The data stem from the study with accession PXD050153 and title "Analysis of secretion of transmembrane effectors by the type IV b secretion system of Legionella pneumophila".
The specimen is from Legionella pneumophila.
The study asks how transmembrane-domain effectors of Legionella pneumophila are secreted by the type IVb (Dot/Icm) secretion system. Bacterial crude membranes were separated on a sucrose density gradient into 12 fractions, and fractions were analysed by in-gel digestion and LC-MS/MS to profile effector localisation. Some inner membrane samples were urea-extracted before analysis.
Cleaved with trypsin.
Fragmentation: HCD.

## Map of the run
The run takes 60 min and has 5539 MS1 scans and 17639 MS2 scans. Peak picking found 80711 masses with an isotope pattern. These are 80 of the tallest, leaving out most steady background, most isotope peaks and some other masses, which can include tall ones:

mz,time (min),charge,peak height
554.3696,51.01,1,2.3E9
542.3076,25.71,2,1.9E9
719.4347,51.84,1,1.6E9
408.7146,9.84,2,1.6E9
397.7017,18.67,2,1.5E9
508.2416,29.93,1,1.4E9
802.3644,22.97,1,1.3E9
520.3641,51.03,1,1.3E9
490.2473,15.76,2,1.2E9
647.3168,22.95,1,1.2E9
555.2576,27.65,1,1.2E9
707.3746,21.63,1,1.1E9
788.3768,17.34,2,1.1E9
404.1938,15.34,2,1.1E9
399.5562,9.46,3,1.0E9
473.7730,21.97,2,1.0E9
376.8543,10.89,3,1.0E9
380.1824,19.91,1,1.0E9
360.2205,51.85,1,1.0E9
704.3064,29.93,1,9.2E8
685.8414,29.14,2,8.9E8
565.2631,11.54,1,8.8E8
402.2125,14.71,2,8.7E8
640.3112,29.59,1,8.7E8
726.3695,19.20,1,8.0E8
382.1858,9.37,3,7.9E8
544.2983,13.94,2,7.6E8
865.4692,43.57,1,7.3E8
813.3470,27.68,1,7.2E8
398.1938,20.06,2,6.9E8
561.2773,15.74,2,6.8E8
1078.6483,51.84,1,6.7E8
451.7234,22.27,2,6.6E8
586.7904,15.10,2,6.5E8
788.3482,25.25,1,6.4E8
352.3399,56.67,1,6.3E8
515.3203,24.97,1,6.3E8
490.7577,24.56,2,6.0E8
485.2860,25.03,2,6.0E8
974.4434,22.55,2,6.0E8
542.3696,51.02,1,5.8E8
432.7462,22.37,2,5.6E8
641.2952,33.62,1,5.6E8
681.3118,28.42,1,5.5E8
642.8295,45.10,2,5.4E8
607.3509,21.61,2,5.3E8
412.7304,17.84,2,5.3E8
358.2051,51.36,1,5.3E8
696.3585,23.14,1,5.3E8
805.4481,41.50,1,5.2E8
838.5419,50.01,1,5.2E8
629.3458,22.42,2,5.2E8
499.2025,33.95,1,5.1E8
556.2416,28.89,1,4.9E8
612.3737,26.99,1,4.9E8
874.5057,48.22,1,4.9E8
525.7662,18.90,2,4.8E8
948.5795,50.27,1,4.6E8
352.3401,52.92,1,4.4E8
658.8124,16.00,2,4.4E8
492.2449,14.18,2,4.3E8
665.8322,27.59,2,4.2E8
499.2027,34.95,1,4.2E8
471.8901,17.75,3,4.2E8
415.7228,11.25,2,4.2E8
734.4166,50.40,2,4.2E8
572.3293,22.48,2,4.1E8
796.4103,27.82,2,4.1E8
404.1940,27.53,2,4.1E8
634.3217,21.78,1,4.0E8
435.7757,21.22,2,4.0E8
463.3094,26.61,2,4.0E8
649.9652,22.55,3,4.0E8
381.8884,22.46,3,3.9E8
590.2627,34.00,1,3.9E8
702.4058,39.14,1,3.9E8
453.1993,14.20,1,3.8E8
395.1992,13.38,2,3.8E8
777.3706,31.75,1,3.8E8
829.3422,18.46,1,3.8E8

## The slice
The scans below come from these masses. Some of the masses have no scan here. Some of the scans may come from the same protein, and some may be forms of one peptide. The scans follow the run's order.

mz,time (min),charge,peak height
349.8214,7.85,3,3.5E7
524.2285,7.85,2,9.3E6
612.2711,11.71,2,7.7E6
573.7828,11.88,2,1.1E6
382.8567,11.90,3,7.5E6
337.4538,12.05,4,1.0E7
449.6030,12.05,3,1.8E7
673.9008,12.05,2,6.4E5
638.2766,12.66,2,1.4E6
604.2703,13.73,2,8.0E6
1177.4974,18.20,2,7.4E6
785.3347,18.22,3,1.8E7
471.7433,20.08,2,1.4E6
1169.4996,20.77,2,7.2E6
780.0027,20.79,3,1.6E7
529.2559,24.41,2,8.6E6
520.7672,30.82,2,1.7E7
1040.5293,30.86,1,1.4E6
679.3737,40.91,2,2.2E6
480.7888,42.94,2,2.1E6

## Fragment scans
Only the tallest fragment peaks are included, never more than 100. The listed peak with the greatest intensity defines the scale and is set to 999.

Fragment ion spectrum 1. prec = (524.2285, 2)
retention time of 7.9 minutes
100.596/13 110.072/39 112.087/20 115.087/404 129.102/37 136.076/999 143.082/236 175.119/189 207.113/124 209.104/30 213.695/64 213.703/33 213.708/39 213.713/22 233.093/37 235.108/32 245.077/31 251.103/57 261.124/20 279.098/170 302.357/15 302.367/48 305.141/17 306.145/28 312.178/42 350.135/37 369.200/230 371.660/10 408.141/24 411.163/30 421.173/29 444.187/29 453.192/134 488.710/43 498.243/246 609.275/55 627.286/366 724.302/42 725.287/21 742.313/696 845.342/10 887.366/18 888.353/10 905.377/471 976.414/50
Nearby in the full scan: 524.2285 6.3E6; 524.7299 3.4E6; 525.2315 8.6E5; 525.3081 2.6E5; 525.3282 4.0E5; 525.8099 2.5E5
ID: AAYDEEGHR [0.99]
Source protein: Enhanced entry protein EnhA (C3928_04245, A0A0C9NYS4)
Peak annotations:
110.072: imm. H
112.087: imm. R-17
115.087: a2
136.076: imm. Y
143.082: b2
175.119: y1
207.113: internal AY-28
235.108: internal AY
245.077: internal DE
251.103: internal YD-28
279.098: internal YD
305.141: y5-18(2+)
306.145: b3
312.178: y2
350.135: internal AYD
369.200: y3
371.660: y6(2+)
408.141: internal YDE
421.173: b4
444.187: y7-18(2+)
453.192: y7(2+)
488.710: y8(2+)
498.243: y4
609.275: y5-18
627.286: y5
724.302: y6-18
725.287: y6-17
742.313: y6
887.366: y7-18
888.353: y7-17
905.377: y7
976.414: y8

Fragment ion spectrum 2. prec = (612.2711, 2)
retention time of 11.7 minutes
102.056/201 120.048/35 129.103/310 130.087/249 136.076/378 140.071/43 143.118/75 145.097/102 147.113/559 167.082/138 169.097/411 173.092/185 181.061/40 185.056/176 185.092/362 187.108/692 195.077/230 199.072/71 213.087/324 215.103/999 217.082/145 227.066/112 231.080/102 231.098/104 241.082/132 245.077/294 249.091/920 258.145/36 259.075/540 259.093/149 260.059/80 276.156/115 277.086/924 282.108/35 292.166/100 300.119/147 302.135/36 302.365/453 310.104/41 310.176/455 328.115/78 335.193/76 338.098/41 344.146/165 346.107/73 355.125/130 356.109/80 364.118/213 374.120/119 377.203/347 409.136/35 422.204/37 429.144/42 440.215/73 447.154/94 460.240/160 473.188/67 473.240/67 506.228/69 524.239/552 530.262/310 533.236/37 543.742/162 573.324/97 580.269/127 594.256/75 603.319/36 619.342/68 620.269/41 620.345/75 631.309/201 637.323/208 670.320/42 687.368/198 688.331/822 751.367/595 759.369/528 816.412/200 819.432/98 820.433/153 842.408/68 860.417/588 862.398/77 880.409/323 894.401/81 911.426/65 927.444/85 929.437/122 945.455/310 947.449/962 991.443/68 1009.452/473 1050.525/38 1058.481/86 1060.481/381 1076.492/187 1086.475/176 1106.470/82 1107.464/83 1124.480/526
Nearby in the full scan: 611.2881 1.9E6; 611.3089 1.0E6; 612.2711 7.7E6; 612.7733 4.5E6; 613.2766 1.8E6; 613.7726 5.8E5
ID: M[Oxidation]ESTAGTGYYK [0.90]
Source protein: Large ribosomal subunit protein bL33 (rpmG, Q5ZY94)
Peak annotations:
102.056: imm. E
120.048: a1
129.103: y1-18
130.087: y1-17
136.076: imm. Y
147.113: y1
213.087: b2-64
249.091: a2
259.075: b2-18
277.086: b2
292.166: y2-18
300.119: b3-64
310.176: y2
346.107: b3-18
364.118: b3
447.154: b4-18
473.240: y3
530.262: y4
580.269: precursor-64(2+)
631.309: y5
670.320: y6-18
688.331: y6
759.369: y7
842.408: y8-18
860.417: y8
929.437: y9-18
947.449: y9
1058.481: y10-18
1076.492: y10
Likely co-fragmented peptide: VDEENIM[Oxidation]TEK [z=2] - b2 215.103, y2 276.156, b3 344.146, y3 377.203, b4 473.188, y4 524.239, y5 637.323, y6 751.367, y7 880.409, y8 1009.452, y9 1124.480

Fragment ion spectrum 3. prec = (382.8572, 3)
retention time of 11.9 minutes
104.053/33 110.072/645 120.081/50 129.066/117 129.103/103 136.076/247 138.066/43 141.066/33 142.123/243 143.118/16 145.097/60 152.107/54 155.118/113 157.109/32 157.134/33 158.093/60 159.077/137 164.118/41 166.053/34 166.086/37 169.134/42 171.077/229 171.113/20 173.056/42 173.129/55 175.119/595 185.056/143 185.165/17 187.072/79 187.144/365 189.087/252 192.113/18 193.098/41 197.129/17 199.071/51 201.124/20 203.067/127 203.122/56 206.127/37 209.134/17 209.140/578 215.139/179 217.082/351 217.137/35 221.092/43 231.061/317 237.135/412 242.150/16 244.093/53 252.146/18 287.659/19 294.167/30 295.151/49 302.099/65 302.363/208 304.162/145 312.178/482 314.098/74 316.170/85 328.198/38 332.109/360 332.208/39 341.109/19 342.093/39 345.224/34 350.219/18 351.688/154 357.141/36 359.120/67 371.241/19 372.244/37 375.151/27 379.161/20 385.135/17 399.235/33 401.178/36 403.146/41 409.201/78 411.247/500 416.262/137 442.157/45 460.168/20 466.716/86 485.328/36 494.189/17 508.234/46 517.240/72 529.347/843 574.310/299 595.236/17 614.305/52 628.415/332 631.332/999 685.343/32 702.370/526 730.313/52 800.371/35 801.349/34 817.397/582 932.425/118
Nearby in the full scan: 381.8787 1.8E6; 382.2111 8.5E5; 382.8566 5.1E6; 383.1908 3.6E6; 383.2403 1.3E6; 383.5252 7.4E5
ID: ITDDAGYVHR [0.99]
Source protein: Enhanced entry protein EnhA (C3928_04245, A0A0C9NYS4)
Peak annotations:
110.072: imm. H
129.066: internal AG
136.076: imm. Y
157.109: y1-18
158.093: y1-17
159.077: internal DA-28
175.119: y1
187.072: internal DA
187.144: a2
189.087: internal TD-28
193.098: internal GY-28
197.129: b2-18
199.071: internal TD-18
203.067: internal DD-28
206.127: y3(2+)
209.140: internal VH-28
215.139: b2
217.082: internal TD
221.092: internal GY
231.061: internal DD
237.135: internal VH
244.093: internal DAG
287.659: y4(2+)
294.167: y2-18
295.151: y2-17
302.099: internal DDA
312.178: y2
314.098: internal TDD-18
316.170: y5(2+)
332.109: internal TDD
351.688: y6(2+)
359.120: internal DDAG
403.146: internal TDDA
409.201: y7(2+)
411.247: y3
466.716: y8(2+)
508.234: y9-18(2+)
517.240: y9(2+)
574.310: y4
614.305: y5-17
631.332: y5
685.343: y6-17
702.370: y6
800.371: y7-17
817.397: y7
932.425: y8

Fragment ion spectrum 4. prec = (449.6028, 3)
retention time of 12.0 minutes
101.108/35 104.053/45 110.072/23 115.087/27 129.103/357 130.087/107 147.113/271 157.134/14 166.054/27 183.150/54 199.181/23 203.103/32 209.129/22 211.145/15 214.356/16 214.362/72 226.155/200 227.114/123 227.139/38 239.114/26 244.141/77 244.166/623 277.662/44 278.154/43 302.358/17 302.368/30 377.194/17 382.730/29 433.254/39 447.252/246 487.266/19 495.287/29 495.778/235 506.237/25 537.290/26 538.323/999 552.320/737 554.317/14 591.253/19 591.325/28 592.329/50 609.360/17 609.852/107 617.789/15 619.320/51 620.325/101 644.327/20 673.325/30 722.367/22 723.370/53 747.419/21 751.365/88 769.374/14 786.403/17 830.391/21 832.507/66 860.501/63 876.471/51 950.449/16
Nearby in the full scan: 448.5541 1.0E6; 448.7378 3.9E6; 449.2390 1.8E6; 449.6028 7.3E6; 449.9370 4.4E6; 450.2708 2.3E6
ID: SRPGRPIEPIPK [0.99]
Source protein: Pilus assembly protein PilP (JBJ86_05265, A0AAN5PFN0)
Peak annotations:
101.108: imm. K
129.103: y1-18
130.087: y1-17
147.113: y1
183.150: internal PI-28
211.145: internal PI
226.155: y2-18
227.114: b2-17
227.139: y2-17
244.141: b2
244.166: y2
277.662: b5(2+)
382.730: b7(2+)
447.252: b8(2+)
487.266: b9-17(2+)
495.778: b9(2+)
537.290: b5-17
552.320: b10(2+)
554.317: b5
592.329: b11-17(2+)
876.471: b8-17

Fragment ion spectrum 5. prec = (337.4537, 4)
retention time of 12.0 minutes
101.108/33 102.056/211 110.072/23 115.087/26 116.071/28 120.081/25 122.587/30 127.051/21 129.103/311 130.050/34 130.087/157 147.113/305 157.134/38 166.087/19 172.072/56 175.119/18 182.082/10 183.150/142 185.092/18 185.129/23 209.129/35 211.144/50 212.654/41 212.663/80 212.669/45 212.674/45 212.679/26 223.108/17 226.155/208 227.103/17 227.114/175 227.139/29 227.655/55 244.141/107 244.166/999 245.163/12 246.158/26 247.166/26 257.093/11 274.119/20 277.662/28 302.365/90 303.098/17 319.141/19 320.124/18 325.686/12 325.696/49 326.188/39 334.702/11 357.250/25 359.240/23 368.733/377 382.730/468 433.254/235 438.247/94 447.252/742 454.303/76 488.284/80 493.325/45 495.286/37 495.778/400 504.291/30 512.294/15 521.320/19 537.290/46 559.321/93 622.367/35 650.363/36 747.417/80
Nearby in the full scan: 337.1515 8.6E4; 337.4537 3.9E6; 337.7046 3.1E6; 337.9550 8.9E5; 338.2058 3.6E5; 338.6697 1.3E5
The same neutral mass as scan 4, at another charge and at about the same time. The peaks in common include that scan's b2, b5(2+), b7(2+), b8(2+), b9(2+), y1 and y2.
ID: SRPGRPIEPIPK [0.99]
Source protein: Pilus assembly protein PilP (JBJ86_05265, A0AAN5PFN0)
Peak annotations:
101.108: imm. K
102.056: imm. E
122.587: y2(2+)
129.103: y1-18
130.087: y1-17
147.113: y1
183.150: internal PI-28
211.144: internal PI
226.155: y2-18
227.103: internal EP
227.114: b2-17
227.139: y2-17
227.655: y4(2+)
244.141: b2
244.166: y2
277.662: b5(2+)
326.188: b6(2+)
357.250: y3
382.730: b7(2+)
438.247: b8-18(2+)
447.252: b8(2+)
454.303: y4
495.778: b9(2+)
521.320: internal PGRPI
537.290: b5-17
650.363: internal PGRPIE

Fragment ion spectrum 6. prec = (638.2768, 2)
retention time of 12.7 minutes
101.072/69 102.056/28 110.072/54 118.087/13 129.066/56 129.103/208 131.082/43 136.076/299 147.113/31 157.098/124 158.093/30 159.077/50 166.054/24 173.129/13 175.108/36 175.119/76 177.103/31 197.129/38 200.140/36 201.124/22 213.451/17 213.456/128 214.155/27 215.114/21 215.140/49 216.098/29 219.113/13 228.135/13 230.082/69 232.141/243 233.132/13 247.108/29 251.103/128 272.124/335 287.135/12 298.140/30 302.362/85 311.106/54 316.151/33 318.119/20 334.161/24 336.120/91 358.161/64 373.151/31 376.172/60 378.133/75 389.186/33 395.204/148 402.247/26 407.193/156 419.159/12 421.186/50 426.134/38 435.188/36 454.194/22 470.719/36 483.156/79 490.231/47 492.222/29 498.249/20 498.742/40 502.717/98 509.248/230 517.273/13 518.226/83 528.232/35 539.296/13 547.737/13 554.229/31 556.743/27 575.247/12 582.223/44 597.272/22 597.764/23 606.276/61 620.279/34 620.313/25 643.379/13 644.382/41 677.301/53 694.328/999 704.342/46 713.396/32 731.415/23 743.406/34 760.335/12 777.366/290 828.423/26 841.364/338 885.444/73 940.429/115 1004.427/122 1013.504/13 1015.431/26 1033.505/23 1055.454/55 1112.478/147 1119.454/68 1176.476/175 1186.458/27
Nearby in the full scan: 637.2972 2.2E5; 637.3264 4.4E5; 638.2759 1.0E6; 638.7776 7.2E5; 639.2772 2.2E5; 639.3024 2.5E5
ID: VGDYM[Oxidation]GQNYGR [0.99]
Source protein: Pilus assembly protein PilP (JBJ86_05265, A0AAN5PFN0)
Peak annotations:
101.072: imm. Q
129.103: a2
136.076: imm. Y
157.098: b2
158.093: y1-17
175.119: y1
215.114: y2-17
232.141: y2
272.124: b3
311.106: internal YM[Oxidation]
336.120: internal GDY
389.186: y7-64(2+)
395.204: y3
407.193: a4
421.186: y7(2+)
426.134: internal DYM[Oxidation]
435.188: b4
470.719: y8-64(2+)
483.156: internal GDYM[Oxidation]
492.222: y4-17
502.717: y8(2+)
509.248: y4
518.226: b5-64
554.229: a5
575.247: b6-64
582.223: b5
606.276: precursor-64(2+)
620.279: y5-17
677.301: y6-17
694.328: y6
777.366: y7-64
841.364: y7
940.429: y8-64
1004.427: y8
1055.454: y9-64
1112.478: y10-64
1119.454: y9
1176.476: y10

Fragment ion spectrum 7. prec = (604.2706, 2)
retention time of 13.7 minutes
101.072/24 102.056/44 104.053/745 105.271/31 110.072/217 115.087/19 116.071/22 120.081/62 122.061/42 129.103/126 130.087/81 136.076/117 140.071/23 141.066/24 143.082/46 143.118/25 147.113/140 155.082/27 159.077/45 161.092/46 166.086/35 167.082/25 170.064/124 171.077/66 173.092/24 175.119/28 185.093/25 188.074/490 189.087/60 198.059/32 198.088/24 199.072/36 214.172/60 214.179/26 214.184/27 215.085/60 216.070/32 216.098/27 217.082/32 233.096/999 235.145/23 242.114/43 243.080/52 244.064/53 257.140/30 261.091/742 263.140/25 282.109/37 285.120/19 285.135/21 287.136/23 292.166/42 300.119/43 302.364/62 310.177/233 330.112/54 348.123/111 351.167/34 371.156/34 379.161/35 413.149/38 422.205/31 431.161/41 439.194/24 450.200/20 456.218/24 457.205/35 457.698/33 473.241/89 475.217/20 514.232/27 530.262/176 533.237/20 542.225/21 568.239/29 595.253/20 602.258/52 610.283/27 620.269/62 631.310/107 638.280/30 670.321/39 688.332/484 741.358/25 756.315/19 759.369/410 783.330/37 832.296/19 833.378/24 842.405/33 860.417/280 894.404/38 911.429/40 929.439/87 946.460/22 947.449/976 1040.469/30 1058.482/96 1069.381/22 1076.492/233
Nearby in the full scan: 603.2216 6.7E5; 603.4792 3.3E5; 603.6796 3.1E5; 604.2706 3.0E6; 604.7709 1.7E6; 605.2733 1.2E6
Against scan 2, this peptide measures about 16.00 Da lighter. The peaks in common include that scan's y3, y4, y5, y6, y7, y8, y9 and y10. Shifted by that mass: that scan's b2 to 261.091, b3 to 348.123.
ID: MESTAGTGYYK [0.99]
Source protein: Large ribosomal subunit protein bL33 (rpmG, Q5ZY94)
Peak annotations:
102.056: imm. E
104.053: imm. M
129.103: y1-18
130.087: y1-17
136.076: imm. Y
141.066: internal GT-18
147.113: y1
155.082: internal TA-18
159.077: internal GT
161.092: internal ST-28
171.077: internal ST-18
173.092: internal TA
189.087: internal ST
198.088: internal GTG-18
199.072: internal ES-18
216.098: internal GTG
217.082: internal ES
233.096: a2
243.080: b2-18
261.091: b2
287.136: internal AGTG
292.166: y2-18
310.177: y2
330.112: b3-18
348.123: b3
379.161: internal GTGY
431.161: b4-18
456.218: y3-17
473.241: y3
530.262: y4
631.310: y5
670.321: y6-18
688.332: y6
741.358: y7-18
759.369: y7
842.405: y8-18
860.417: y8
929.439: y9-18
947.449: y9
1058.482: y10-18
1076.492: y10

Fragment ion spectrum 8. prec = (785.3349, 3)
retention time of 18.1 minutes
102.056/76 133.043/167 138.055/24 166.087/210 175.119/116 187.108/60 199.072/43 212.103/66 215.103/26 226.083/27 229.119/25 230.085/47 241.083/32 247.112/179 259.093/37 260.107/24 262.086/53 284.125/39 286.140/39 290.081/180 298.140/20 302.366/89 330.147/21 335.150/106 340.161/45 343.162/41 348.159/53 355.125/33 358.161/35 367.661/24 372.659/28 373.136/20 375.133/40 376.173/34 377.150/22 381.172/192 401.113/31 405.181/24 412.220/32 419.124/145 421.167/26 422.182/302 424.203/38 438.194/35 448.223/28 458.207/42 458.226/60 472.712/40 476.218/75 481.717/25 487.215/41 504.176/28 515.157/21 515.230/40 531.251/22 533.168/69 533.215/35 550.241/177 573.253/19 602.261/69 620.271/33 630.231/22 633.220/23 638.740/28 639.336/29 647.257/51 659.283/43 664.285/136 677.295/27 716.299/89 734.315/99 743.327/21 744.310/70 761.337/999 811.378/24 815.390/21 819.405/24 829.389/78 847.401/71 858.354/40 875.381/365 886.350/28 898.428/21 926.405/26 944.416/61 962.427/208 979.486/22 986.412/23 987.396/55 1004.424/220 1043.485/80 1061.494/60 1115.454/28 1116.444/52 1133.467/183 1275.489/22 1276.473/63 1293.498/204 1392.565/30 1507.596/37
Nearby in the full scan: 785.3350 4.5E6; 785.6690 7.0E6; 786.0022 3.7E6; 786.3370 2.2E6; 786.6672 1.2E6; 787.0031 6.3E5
ID: VM[Oxidation]TGAGSGGIDVC[Carbamidomethyl]EENPNQSC[Carbamidomethyl]R [0.99]
Source protein: Enhanced entry protein EnhA (C3928_04245, A0A0C9NYS4)
Peak annotations:
102.056: imm. E
133.043: imm. C(cam)
175.119: y1
187.108: internal DV-28
212.103: internal NP
215.103: internal DV
229.119: internal ID
241.083: internal EE-18
247.112: b2
259.093: internal EE
260.107: internal VC[Carbamidomethyl]
262.086: internal C[Carbamidomethyl]E-28
286.140: internal GID
290.081: internal C[Carbamidomethyl]E
330.147: b3-18
335.150: y2
340.161: internal PNQ
343.162: internal GGID
348.159: b3
355.125: internal EEN-18
372.659: y6-17(2+)
373.136: internal EEN
375.133: internal DVC[Carbamidomethyl]
377.150: internal M[Oxidation]TGA
381.172: y6(2+)
401.113: internal C[Carbamidomethyl]EE-18
405.181: b4
412.220: b5-64
419.124: internal C[Carbamidomethyl]EE
422.182: y3
438.194: y7(2+)
448.223: a5
458.207: b5-18
476.218: b5
504.176: internal DVC[Carbamidomethyl]E
515.230: b6-18
533.168: internal C[Carbamidomethyl]EEN
533.215: y4-17
550.241: y4
602.261: b7-18
620.271: b7
638.740: y10-17(2+)
647.257: y10(2+)
659.283: b8-18
664.285: y5
677.295: b8
716.299: b9-18
734.315: b9
743.327: y6-18
744.310: y6-17
761.337: y6
819.405: a10
829.389: b10-18
847.401: b10
858.354: y7-17
875.381: y7
898.428: b11-64
944.416: b11-18
962.427: b11
986.412: y8-18
987.396: y8-17
1004.424: y8
1043.485: b12-18
1061.494: b12
1115.454: y9-18
1116.444: y9-17
1133.467: y9
1275.489: y10-18
1276.473: y10-17
1293.498: y10
1392.565: y11
1507.596: y12

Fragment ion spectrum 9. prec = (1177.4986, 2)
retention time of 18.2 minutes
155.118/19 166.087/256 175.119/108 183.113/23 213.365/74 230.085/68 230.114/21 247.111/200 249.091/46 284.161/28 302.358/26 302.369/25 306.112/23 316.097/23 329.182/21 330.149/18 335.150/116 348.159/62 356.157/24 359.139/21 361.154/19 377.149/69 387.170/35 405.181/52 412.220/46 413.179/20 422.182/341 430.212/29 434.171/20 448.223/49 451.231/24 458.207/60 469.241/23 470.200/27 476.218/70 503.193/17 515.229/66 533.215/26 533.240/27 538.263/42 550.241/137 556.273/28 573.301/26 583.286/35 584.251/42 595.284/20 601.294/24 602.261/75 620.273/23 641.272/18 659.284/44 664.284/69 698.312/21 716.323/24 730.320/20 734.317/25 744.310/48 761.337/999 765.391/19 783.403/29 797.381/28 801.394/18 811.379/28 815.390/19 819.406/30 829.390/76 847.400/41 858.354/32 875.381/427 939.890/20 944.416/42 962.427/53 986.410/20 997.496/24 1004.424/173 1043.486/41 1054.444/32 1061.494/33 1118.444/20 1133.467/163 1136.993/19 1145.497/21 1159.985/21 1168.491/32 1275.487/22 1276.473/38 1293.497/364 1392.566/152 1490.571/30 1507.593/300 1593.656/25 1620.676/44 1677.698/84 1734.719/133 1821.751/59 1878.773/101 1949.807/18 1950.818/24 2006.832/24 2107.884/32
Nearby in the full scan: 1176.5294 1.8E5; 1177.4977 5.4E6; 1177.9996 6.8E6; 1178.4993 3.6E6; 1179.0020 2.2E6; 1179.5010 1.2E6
Same neutral mass as scan 8, in a different charge state and at about the same time. Recurring here: scan 8's y5, y6, y7, y8, y9, y10, y11 and y12.
ID: VM[Oxidation]TGAGSGGIDVC[Carbamidomethyl]EENPNQSC[Carbamidomethyl]R [0.99]
Source protein: Enhanced entry protein EnhA (C3928_04245, A0A0C9NYS4)
Peak annotations:
175.119: y1
183.113: b2-64
230.114: internal TGA
247.111: b2
249.091: internal M[Oxidation]T
284.161: b3-64
306.112: internal M[Oxidation]TG
330.149: b3-18
335.150: y2
348.159: b3
377.149: internal M[Oxidation]TGA
387.170: b4-18
405.181: b4
412.220: b5-64
422.182: y3
448.223: a5
458.207: b5-18
469.241: b6-64
476.218: b5
515.229: b6-18
533.215: y4-17
533.240: b6
550.241: y4
556.273: b7-64
602.261: b7-18
620.273: b7
659.284: b8-18
664.284: y5
734.317: b9
744.310: y6-17
761.337: y6
783.403: b10-64
819.406: a10
829.390: b10-18
847.400: b10
858.354: y7-17
875.381: y7
939.890: y17(2+)
944.416: b11-18
962.427: b11
986.410: y8-18
997.496: b12-64
1004.424: y8
1043.486: b12-18
1054.444: y20(2+)
1061.494: b12
1133.467: y9
1145.497: precursor-64(2+)
1168.491: precursor-18(2+)
1275.487: y10-18
1276.473: y10-17
1293.497: y10
1392.566: y11
1490.571: y12-17
1507.593: y12
1593.656: b16
1620.676: y13
1677.698: y14
1734.719: y15
1821.751: y16
1878.773: y17
1949.807: y18
1950.818: y18+i
2006.832: y19
2107.884: y20

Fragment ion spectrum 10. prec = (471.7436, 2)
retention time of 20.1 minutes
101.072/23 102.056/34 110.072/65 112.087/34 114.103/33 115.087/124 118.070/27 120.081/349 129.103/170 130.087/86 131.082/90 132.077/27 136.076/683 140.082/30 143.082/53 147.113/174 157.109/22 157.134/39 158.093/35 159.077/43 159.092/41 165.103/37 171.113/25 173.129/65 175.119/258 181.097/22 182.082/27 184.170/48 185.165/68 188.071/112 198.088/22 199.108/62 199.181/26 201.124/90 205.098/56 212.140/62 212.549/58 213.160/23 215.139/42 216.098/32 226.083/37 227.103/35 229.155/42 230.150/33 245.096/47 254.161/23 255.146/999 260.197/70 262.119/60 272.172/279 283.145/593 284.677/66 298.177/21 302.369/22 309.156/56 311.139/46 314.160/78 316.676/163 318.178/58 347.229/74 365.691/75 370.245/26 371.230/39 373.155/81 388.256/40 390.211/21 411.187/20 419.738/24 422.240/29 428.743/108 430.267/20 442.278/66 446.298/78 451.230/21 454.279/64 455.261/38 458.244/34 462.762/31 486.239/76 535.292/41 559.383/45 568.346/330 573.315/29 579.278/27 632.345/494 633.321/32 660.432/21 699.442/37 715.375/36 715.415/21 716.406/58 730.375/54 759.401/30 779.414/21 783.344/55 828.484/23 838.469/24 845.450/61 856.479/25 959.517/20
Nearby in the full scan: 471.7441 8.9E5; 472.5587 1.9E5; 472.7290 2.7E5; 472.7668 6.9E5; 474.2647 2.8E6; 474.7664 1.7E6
ID: YFPM[Oxidation]QIK [0.99]
Source protein: Enhanced entry protein EnhA (C3928_04245, A0A0C9NYS4)
Peak annotations:
101.072: imm. Q
120.081: imm. F
129.103: y1-18
130.087: y1-17
136.076: imm. Y
147.113: y1
260.197: y2
283.145: a2
284.677: y5-64(2+)
311.139: b2
316.676: y5(2+)
370.245: y3-18
371.230: y3-17
373.155: internal PM[Oxidation]Q
388.256: y3
390.211: y6(2+)
486.239: internal PM[Oxidation]QI
535.292: y4
568.346: y5-64
632.345: y5
715.415: y6-64
779.414: y6

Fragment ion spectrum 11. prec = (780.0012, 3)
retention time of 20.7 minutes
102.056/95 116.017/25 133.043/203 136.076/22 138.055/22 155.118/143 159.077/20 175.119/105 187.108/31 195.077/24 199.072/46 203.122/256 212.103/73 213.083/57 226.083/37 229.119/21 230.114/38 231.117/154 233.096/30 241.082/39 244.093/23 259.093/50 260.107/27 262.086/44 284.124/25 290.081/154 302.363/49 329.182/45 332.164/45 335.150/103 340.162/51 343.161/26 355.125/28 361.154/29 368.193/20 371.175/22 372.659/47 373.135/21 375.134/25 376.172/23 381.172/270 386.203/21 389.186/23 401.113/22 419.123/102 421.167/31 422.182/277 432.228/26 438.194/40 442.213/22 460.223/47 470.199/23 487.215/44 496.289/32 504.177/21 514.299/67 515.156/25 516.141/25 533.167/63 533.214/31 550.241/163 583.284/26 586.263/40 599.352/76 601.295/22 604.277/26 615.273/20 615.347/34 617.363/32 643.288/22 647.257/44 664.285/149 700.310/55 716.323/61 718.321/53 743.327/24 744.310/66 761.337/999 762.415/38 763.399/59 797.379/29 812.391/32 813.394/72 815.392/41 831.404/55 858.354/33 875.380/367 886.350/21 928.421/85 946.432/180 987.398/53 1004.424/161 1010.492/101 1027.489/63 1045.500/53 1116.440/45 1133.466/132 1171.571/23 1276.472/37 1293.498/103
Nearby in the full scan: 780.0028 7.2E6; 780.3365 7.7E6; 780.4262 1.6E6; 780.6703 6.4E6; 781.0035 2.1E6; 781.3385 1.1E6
Compared with scan 9, this peptide measures about 16.00 Da lighter. The peaks in common include scan 9's y3, y4, y5, y6, y7, y8, y9 and y10. Moved by the same mass: that scan's b2 to 231.117, b3 to 332.164, b4 to 389.186, b5 to 460.223, b7 to 604.277.
ID: VMTGAGSGGIDVC[Carbamidomethyl]EENPNQSC[Carbamidomethyl]R [0.99]
Source protein: Enhanced entry protein EnhA (C3928_04245, A0A0C9NYS4)
Peak annotations:
102.056: imm. E
133.043: imm. C(cam)
159.077: internal TG
175.119: y1
203.122: a2
212.103: internal NP
226.083: internal EN-18
229.119: internal ID
230.114: internal TGA
231.117: b2
233.096: internal MT
241.082: internal EE-18
244.093: internal EN
259.093: internal EE
260.107: internal VC[Carbamidomethyl]
262.086: internal C[Carbamidomethyl]E-28
290.081: internal C[Carbamidomethyl]E
332.164: b3
335.150: y2
340.162: internal PNQ
343.161: internal GGID
355.125: internal EEN-18
361.154: internal MTGA
371.175: b4-18
372.659: y6-17(2+)
373.135: internal EEN
375.134: internal DVC[Carbamidomethyl]
381.172: y6(2+)
389.186: b4
401.113: internal C[Carbamidomethyl]EE-18
419.123: internal C[Carbamidomethyl]EE
422.182: y3
432.228: a5
438.194: y7(2+)
442.213: b5-18
460.223: b5
504.177: internal DVC[Carbamidomethyl]E
533.167: internal C[Carbamidomethyl]EEN
533.214: y4-17
550.241: y4
586.263: b7-18
604.277: b7
643.288: b8-18
647.257: y10(2+)
664.285: y5
700.310: b9-18
718.321: b9
743.327: y6-18
744.310: y6-17
761.337: y6
813.394: b10-18
831.404: b10
858.354: y7-17
875.380: y7
928.421: b11-18
946.432: b11
987.398: y8-17
1004.424: y8
1027.489: b12-18
1045.500: b12
1116.440: y9-17
1133.466: y9
1276.472: y10-17
1293.498: y10

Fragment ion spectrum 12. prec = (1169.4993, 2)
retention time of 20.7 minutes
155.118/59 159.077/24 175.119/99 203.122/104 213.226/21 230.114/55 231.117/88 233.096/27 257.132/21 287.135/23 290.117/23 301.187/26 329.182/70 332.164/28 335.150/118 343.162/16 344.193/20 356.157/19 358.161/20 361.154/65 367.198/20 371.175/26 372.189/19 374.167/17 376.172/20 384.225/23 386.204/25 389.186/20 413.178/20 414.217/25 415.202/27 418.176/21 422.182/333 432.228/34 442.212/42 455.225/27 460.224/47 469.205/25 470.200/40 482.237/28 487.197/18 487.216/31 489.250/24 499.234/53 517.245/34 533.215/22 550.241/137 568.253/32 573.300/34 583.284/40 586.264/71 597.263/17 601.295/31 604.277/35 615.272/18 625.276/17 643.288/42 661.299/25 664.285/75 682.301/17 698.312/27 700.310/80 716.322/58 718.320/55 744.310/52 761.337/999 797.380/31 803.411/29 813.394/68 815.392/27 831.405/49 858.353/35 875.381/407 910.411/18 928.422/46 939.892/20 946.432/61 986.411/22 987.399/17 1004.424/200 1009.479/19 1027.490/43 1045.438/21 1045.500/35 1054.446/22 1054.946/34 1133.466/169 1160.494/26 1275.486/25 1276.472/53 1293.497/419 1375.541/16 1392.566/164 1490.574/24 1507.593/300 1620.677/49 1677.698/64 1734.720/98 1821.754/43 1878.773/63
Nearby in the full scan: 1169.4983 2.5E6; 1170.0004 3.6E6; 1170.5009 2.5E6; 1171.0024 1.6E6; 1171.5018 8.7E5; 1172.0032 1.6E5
Same neutral mass as scan 11, in a different charge state and at about the same time. The peaks in common include that scan's y3, y4, y5, y6, y7, y8, y9 and y10.
ID: VMTGAGSGGIDVC[Carbamidomethyl]EENPNQSC[Carbamidomethyl]R [0.99]
Source protein: Enhanced entry protein EnhA (C3928_04245, A0A0C9NYS4)
Peak annotations:
159.077: internal TG
175.119: y1
203.122: a2
230.114: internal TGA
231.117: b2
233.096: internal MT
287.135: internal TGAG
290.117: internal MTG
332.164: b3
335.150: y2
343.162: internal GGID
361.154: internal MTGA
371.175: b4-18
389.186: b4
422.182: y3
432.228: a5
442.212: b5-18
460.224: b5
489.250: a6
499.234: b6-18
517.245: b6
533.215: y4-17
550.241: y4
586.264: b7-18
604.277: b7
643.288: b8-18
661.299: b8
664.285: y5
700.310: b9-18
718.320: b9
744.310: y6-17
761.337: y6
803.411: a10
813.394: b10-18
831.405: b10
858.353: y7-17
875.381: y7
928.422: b11-18
939.892: y17(2+)
946.432: b11
986.411: y8-18
987.399: y8-17
1004.424: y8
1027.490: b12-18
1045.438: y20-18(2+)
1045.500: b12
1054.446: y20(2+)
1054.946: y20(2+)+i
1133.466: y9
1160.494: precursor-18(2+)
1275.486: y10-18
1276.472: y10-17
1293.497: y10
1375.541: y11-17
1392.566: y11
1490.574: y12-17
1507.593: y12
1620.677: y13
1677.698: y14
1734.720: y15
1821.754: y16
1878.773: y17

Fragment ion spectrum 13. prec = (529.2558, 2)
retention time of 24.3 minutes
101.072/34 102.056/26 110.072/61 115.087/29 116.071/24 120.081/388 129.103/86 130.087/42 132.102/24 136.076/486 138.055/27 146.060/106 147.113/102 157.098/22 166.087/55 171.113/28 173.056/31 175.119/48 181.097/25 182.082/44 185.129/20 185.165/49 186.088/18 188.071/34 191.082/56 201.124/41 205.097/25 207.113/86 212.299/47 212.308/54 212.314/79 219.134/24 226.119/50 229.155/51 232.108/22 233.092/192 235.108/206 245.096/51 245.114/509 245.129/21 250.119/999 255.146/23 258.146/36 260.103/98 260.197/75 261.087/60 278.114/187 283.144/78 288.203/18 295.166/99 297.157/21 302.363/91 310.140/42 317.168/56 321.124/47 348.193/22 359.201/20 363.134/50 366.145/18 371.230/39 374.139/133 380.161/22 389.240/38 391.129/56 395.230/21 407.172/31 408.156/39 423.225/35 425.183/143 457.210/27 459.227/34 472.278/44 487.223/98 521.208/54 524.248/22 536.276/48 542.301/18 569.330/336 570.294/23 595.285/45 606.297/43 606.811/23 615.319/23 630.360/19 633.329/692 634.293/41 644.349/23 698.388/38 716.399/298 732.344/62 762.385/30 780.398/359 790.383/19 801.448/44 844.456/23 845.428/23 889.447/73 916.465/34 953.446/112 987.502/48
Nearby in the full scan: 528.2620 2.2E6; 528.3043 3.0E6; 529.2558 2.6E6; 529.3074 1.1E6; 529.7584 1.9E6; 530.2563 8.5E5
ID: NYFPM[Oxidation]Q[Deamidated]IK [0.99]
Source protein: Enhanced entry protein EnhA (C3928_04245, A0A0C9NYS4)
Peak annotations:
120.081: imm. F
129.103: y1-18
130.087: y1-17
136.076: imm. Y
147.113: y1
245.096: internal PM[Oxidation]
245.129: internal FP
250.119: a2
260.103: b2-18
260.197: y2
261.087: b2-17
278.114: b2
317.168: y5(2+)
371.230: y3-18
374.139: internal PM[Oxidation]Q[Deamidated]
389.240: y3
407.172: b3-18
408.156: b3-17
425.183: b3
472.278: y4-64
487.223: internal PM[Oxidation]Q[Deamidated]I
521.208: internal FPM[Oxidation]Q[Deamidated]
536.276: y4
569.330: y5-64
633.329: y5
716.399: y6-64
780.398: y6

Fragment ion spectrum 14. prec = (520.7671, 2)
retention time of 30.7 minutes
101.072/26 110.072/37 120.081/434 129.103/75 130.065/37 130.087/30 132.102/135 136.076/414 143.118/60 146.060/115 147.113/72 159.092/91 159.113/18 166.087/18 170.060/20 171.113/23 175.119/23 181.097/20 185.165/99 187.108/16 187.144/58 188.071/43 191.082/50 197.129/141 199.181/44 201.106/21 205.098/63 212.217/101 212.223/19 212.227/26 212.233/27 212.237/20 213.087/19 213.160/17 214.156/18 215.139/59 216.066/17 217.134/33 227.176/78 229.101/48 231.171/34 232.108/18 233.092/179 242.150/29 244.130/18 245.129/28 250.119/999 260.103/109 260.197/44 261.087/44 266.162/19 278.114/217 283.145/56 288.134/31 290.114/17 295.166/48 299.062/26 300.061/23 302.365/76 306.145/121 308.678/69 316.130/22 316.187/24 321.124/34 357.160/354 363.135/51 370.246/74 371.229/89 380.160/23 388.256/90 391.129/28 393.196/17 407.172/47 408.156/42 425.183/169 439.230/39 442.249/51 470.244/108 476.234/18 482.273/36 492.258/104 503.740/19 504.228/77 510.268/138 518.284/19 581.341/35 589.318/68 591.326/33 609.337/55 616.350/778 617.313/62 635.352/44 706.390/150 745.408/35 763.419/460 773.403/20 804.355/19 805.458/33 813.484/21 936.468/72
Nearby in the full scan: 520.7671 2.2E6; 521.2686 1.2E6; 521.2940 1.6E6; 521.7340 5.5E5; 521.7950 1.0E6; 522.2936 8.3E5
Compared with scan 13, the neutral mass is about 16.98 Da lighter. Recurring here: that scan's b2, b3, y1 and y2. Moved by the same mass, divided by the ion's charge: scan 13's y5 to 616.350, y5(2+) to 308.678, y6 to 763.419.
ID: NYFPMQIK [0.95]
Source protein: Enhanced entry protein EnhA (C3928_04245, A0A0C9NYS4)
Peak annotations:
101.072: imm. Q
120.081: imm. F
129.103: y1-18
130.087: y1-17
136.076: imm. Y
147.113: y1
201.106: internal PM-28
214.156: internal QI-28
217.134: internal FP-28
229.101: internal PM
242.150: internal QI
245.129: internal FP
250.119: a2
260.103: b2-18
260.197: y2
261.087: b2-17
278.114: b2
308.678: y5(2+)
357.160: internal PMQ
370.246: y3-18
371.229: y3-17
388.256: y3
407.172: b3-18
408.156: b3-17
425.183: b3
470.244: internal PMQI
504.228: b4-18
616.350: y5
763.419: y6

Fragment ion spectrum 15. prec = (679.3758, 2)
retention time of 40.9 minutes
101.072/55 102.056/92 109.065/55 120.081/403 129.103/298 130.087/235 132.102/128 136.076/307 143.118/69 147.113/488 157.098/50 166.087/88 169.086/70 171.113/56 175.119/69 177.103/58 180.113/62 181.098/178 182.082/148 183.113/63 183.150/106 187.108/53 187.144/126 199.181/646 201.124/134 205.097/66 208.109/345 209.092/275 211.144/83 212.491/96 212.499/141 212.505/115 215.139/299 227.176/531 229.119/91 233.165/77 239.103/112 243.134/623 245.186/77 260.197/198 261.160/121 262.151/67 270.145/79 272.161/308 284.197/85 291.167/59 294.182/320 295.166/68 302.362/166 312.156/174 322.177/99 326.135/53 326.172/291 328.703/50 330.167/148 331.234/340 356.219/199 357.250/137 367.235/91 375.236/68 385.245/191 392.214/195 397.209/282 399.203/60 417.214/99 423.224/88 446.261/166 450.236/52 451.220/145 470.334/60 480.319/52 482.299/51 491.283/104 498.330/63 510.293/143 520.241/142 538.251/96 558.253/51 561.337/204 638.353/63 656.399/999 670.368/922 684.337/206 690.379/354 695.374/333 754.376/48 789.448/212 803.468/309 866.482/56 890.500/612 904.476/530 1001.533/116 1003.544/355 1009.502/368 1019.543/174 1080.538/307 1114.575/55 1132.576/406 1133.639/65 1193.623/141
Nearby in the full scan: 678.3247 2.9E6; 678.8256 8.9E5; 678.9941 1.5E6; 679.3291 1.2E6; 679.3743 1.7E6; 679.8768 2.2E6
ID: QPLESFPLDALK [0.99]
Source protein: Pilus assembly protein PilP (JBJ86_05265, A0AAN5PFN0)
Peak annotations:
101.072: a1
102.056: imm. E
120.081: imm. F
129.103: y1-18
130.087: y1-17
147.113: y1
208.109: b2-18
209.092: b2-17
260.197: y2
312.156: internal LES-18
322.177: b3-17
326.172: internal PLD
328.703: y6(2+)
330.167: internal LES
331.234: y3
397.209: internal PLDA
446.261: y4
450.236: b4-18
451.220: b4-17
510.293: internal PLDAL
538.251: b5-17
656.399: y6
670.368: precursor-18(2+)
684.337: b6-18
803.468: y7
890.500: y8
1001.533: y9-18
1009.502: b9-18
1019.543: y9
1080.538: b10-18
1193.623: b11-18

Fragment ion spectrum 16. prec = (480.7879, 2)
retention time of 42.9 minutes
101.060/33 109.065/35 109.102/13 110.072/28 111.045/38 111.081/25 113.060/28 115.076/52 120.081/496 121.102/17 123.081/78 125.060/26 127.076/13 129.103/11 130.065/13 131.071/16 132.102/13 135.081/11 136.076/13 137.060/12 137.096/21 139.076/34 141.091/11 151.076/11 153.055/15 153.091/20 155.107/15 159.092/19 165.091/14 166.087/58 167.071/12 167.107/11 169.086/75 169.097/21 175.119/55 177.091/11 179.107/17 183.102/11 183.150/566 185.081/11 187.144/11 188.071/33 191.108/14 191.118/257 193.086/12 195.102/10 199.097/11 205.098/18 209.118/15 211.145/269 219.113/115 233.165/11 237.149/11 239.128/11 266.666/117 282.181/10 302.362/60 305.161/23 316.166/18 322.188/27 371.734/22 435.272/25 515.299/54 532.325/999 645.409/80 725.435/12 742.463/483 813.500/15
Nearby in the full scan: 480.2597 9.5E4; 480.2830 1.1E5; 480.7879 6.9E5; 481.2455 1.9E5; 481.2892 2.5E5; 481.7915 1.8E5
ID: FAPLPIFR [0.99]
Source protein: Pilus assembly protein PilP (JBJ86_05265, A0AAN5PFN0)
Peak annotations:
120.081: imm. F
169.097: internal AP
175.119: y1
183.150: internal PL-28
191.118: a2
211.145: internal PL
219.113: b2
266.666: y4(2+)
282.181: internal APL
305.161: y2-17
316.166: b3
322.188: y2
371.734: y6(2+)
435.272: y3
515.299: y4-17
532.325: y4
645.409: y5
725.435: y6-17
742.463: y6
813.500: y7

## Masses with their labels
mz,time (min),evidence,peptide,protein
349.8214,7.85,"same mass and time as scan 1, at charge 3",AAYDEEGHR,Enhanced entry protein EnhA (A0A0C9NYS4)
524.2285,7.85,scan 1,AAYDEEGHR,Enhanced entry protein EnhA (A0A0C9NYS4)
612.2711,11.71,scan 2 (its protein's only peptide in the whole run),M[Oxidation]ESTAGTGYYK,rpmG (rests on one peptide)
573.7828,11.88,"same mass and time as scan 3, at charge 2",ITDDAGYVHR,Enhanced entry protein EnhA (A0A0C9NYS4)
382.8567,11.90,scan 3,ITDDAGYVHR,Enhanced entry protein EnhA (A0A0C9NYS4)
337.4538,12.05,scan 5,SRPGRPIEPIPK,Pilus assembly protein PilP (A0AAN5PFN0)
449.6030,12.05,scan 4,SRPGRPIEPIPK,Pilus assembly protein PilP (A0AAN5PFN0)
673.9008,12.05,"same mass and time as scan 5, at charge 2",SRPGRPIEPIPK,Pilus assembly protein PilP (A0AAN5PFN0)
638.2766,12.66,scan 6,VGDYM[Oxidation]GQNYGR,Pilus assembly protein PilP (A0AAN5PFN0)
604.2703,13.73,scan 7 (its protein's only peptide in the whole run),MESTAGTGYYK,rpmG (rests on one peptide)
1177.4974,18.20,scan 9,VM[Oxidation]TGAGSGGIDVC[Carbamidomethyl]EENPNQSC[Carbamidomethyl]R,Enhanced entry protein EnhA (A0A0C9NYS4)
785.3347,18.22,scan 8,VM[Oxidation]TGAGSGGIDVC[Carbamidomethyl]EENPNQSC[Carbamidomethyl]R,Enhanced entry protein EnhA (A0A0C9NYS4)
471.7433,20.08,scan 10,YFPM[Oxidation]QIK,Enhanced entry protein EnhA (A0A0C9NYS4)
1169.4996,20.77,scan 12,VMTGAGSGGIDVC[Carbamidomethyl]EENPNQSC[Carbamidomethyl]R,Enhanced entry protein EnhA (A0A0C9NYS4)
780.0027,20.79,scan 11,VMTGAGSGGIDVC[Carbamidomethyl]EENPNQSC[Carbamidomethyl]R,Enhanced entry protein EnhA (A0A0C9NYS4)
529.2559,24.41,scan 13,NYFPM[Oxidation]Q[Deamidated]IK,Enhanced entry protein EnhA (A0A0C9NYS4)
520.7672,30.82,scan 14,NYFPMQIK,Enhanced entry protein EnhA (A0A0C9NYS4)
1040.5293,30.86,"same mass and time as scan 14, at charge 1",NYFPMQIK,Enhanced entry protein EnhA (A0A0C9NYS4)
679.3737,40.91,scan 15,QPLESFPLDALK,Pilus assembly protein PilP (A0AAN5PFN0)
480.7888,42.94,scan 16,FAPLPIFR,Pilus assembly protein PilP (A0AAN5PFN0)

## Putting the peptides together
- Scans 1, 3, 8, 9, 10, 11, 12, 13 and 14: 5 peptides of Enhanced entry protein EnhA (C3928_04245, A0A0C9NYS4). These scans cover residues 27-36, 48-55 and 72-102 of its 203 residues.
- Scans 4, 5, 6, 15 and 16: 4 peptides of Pilus assembly protein PilP (JBJ86_05265, A0AAN5PFN0). These scans cover residues 60-79, 111-122 and 149-159 of its 195 residues.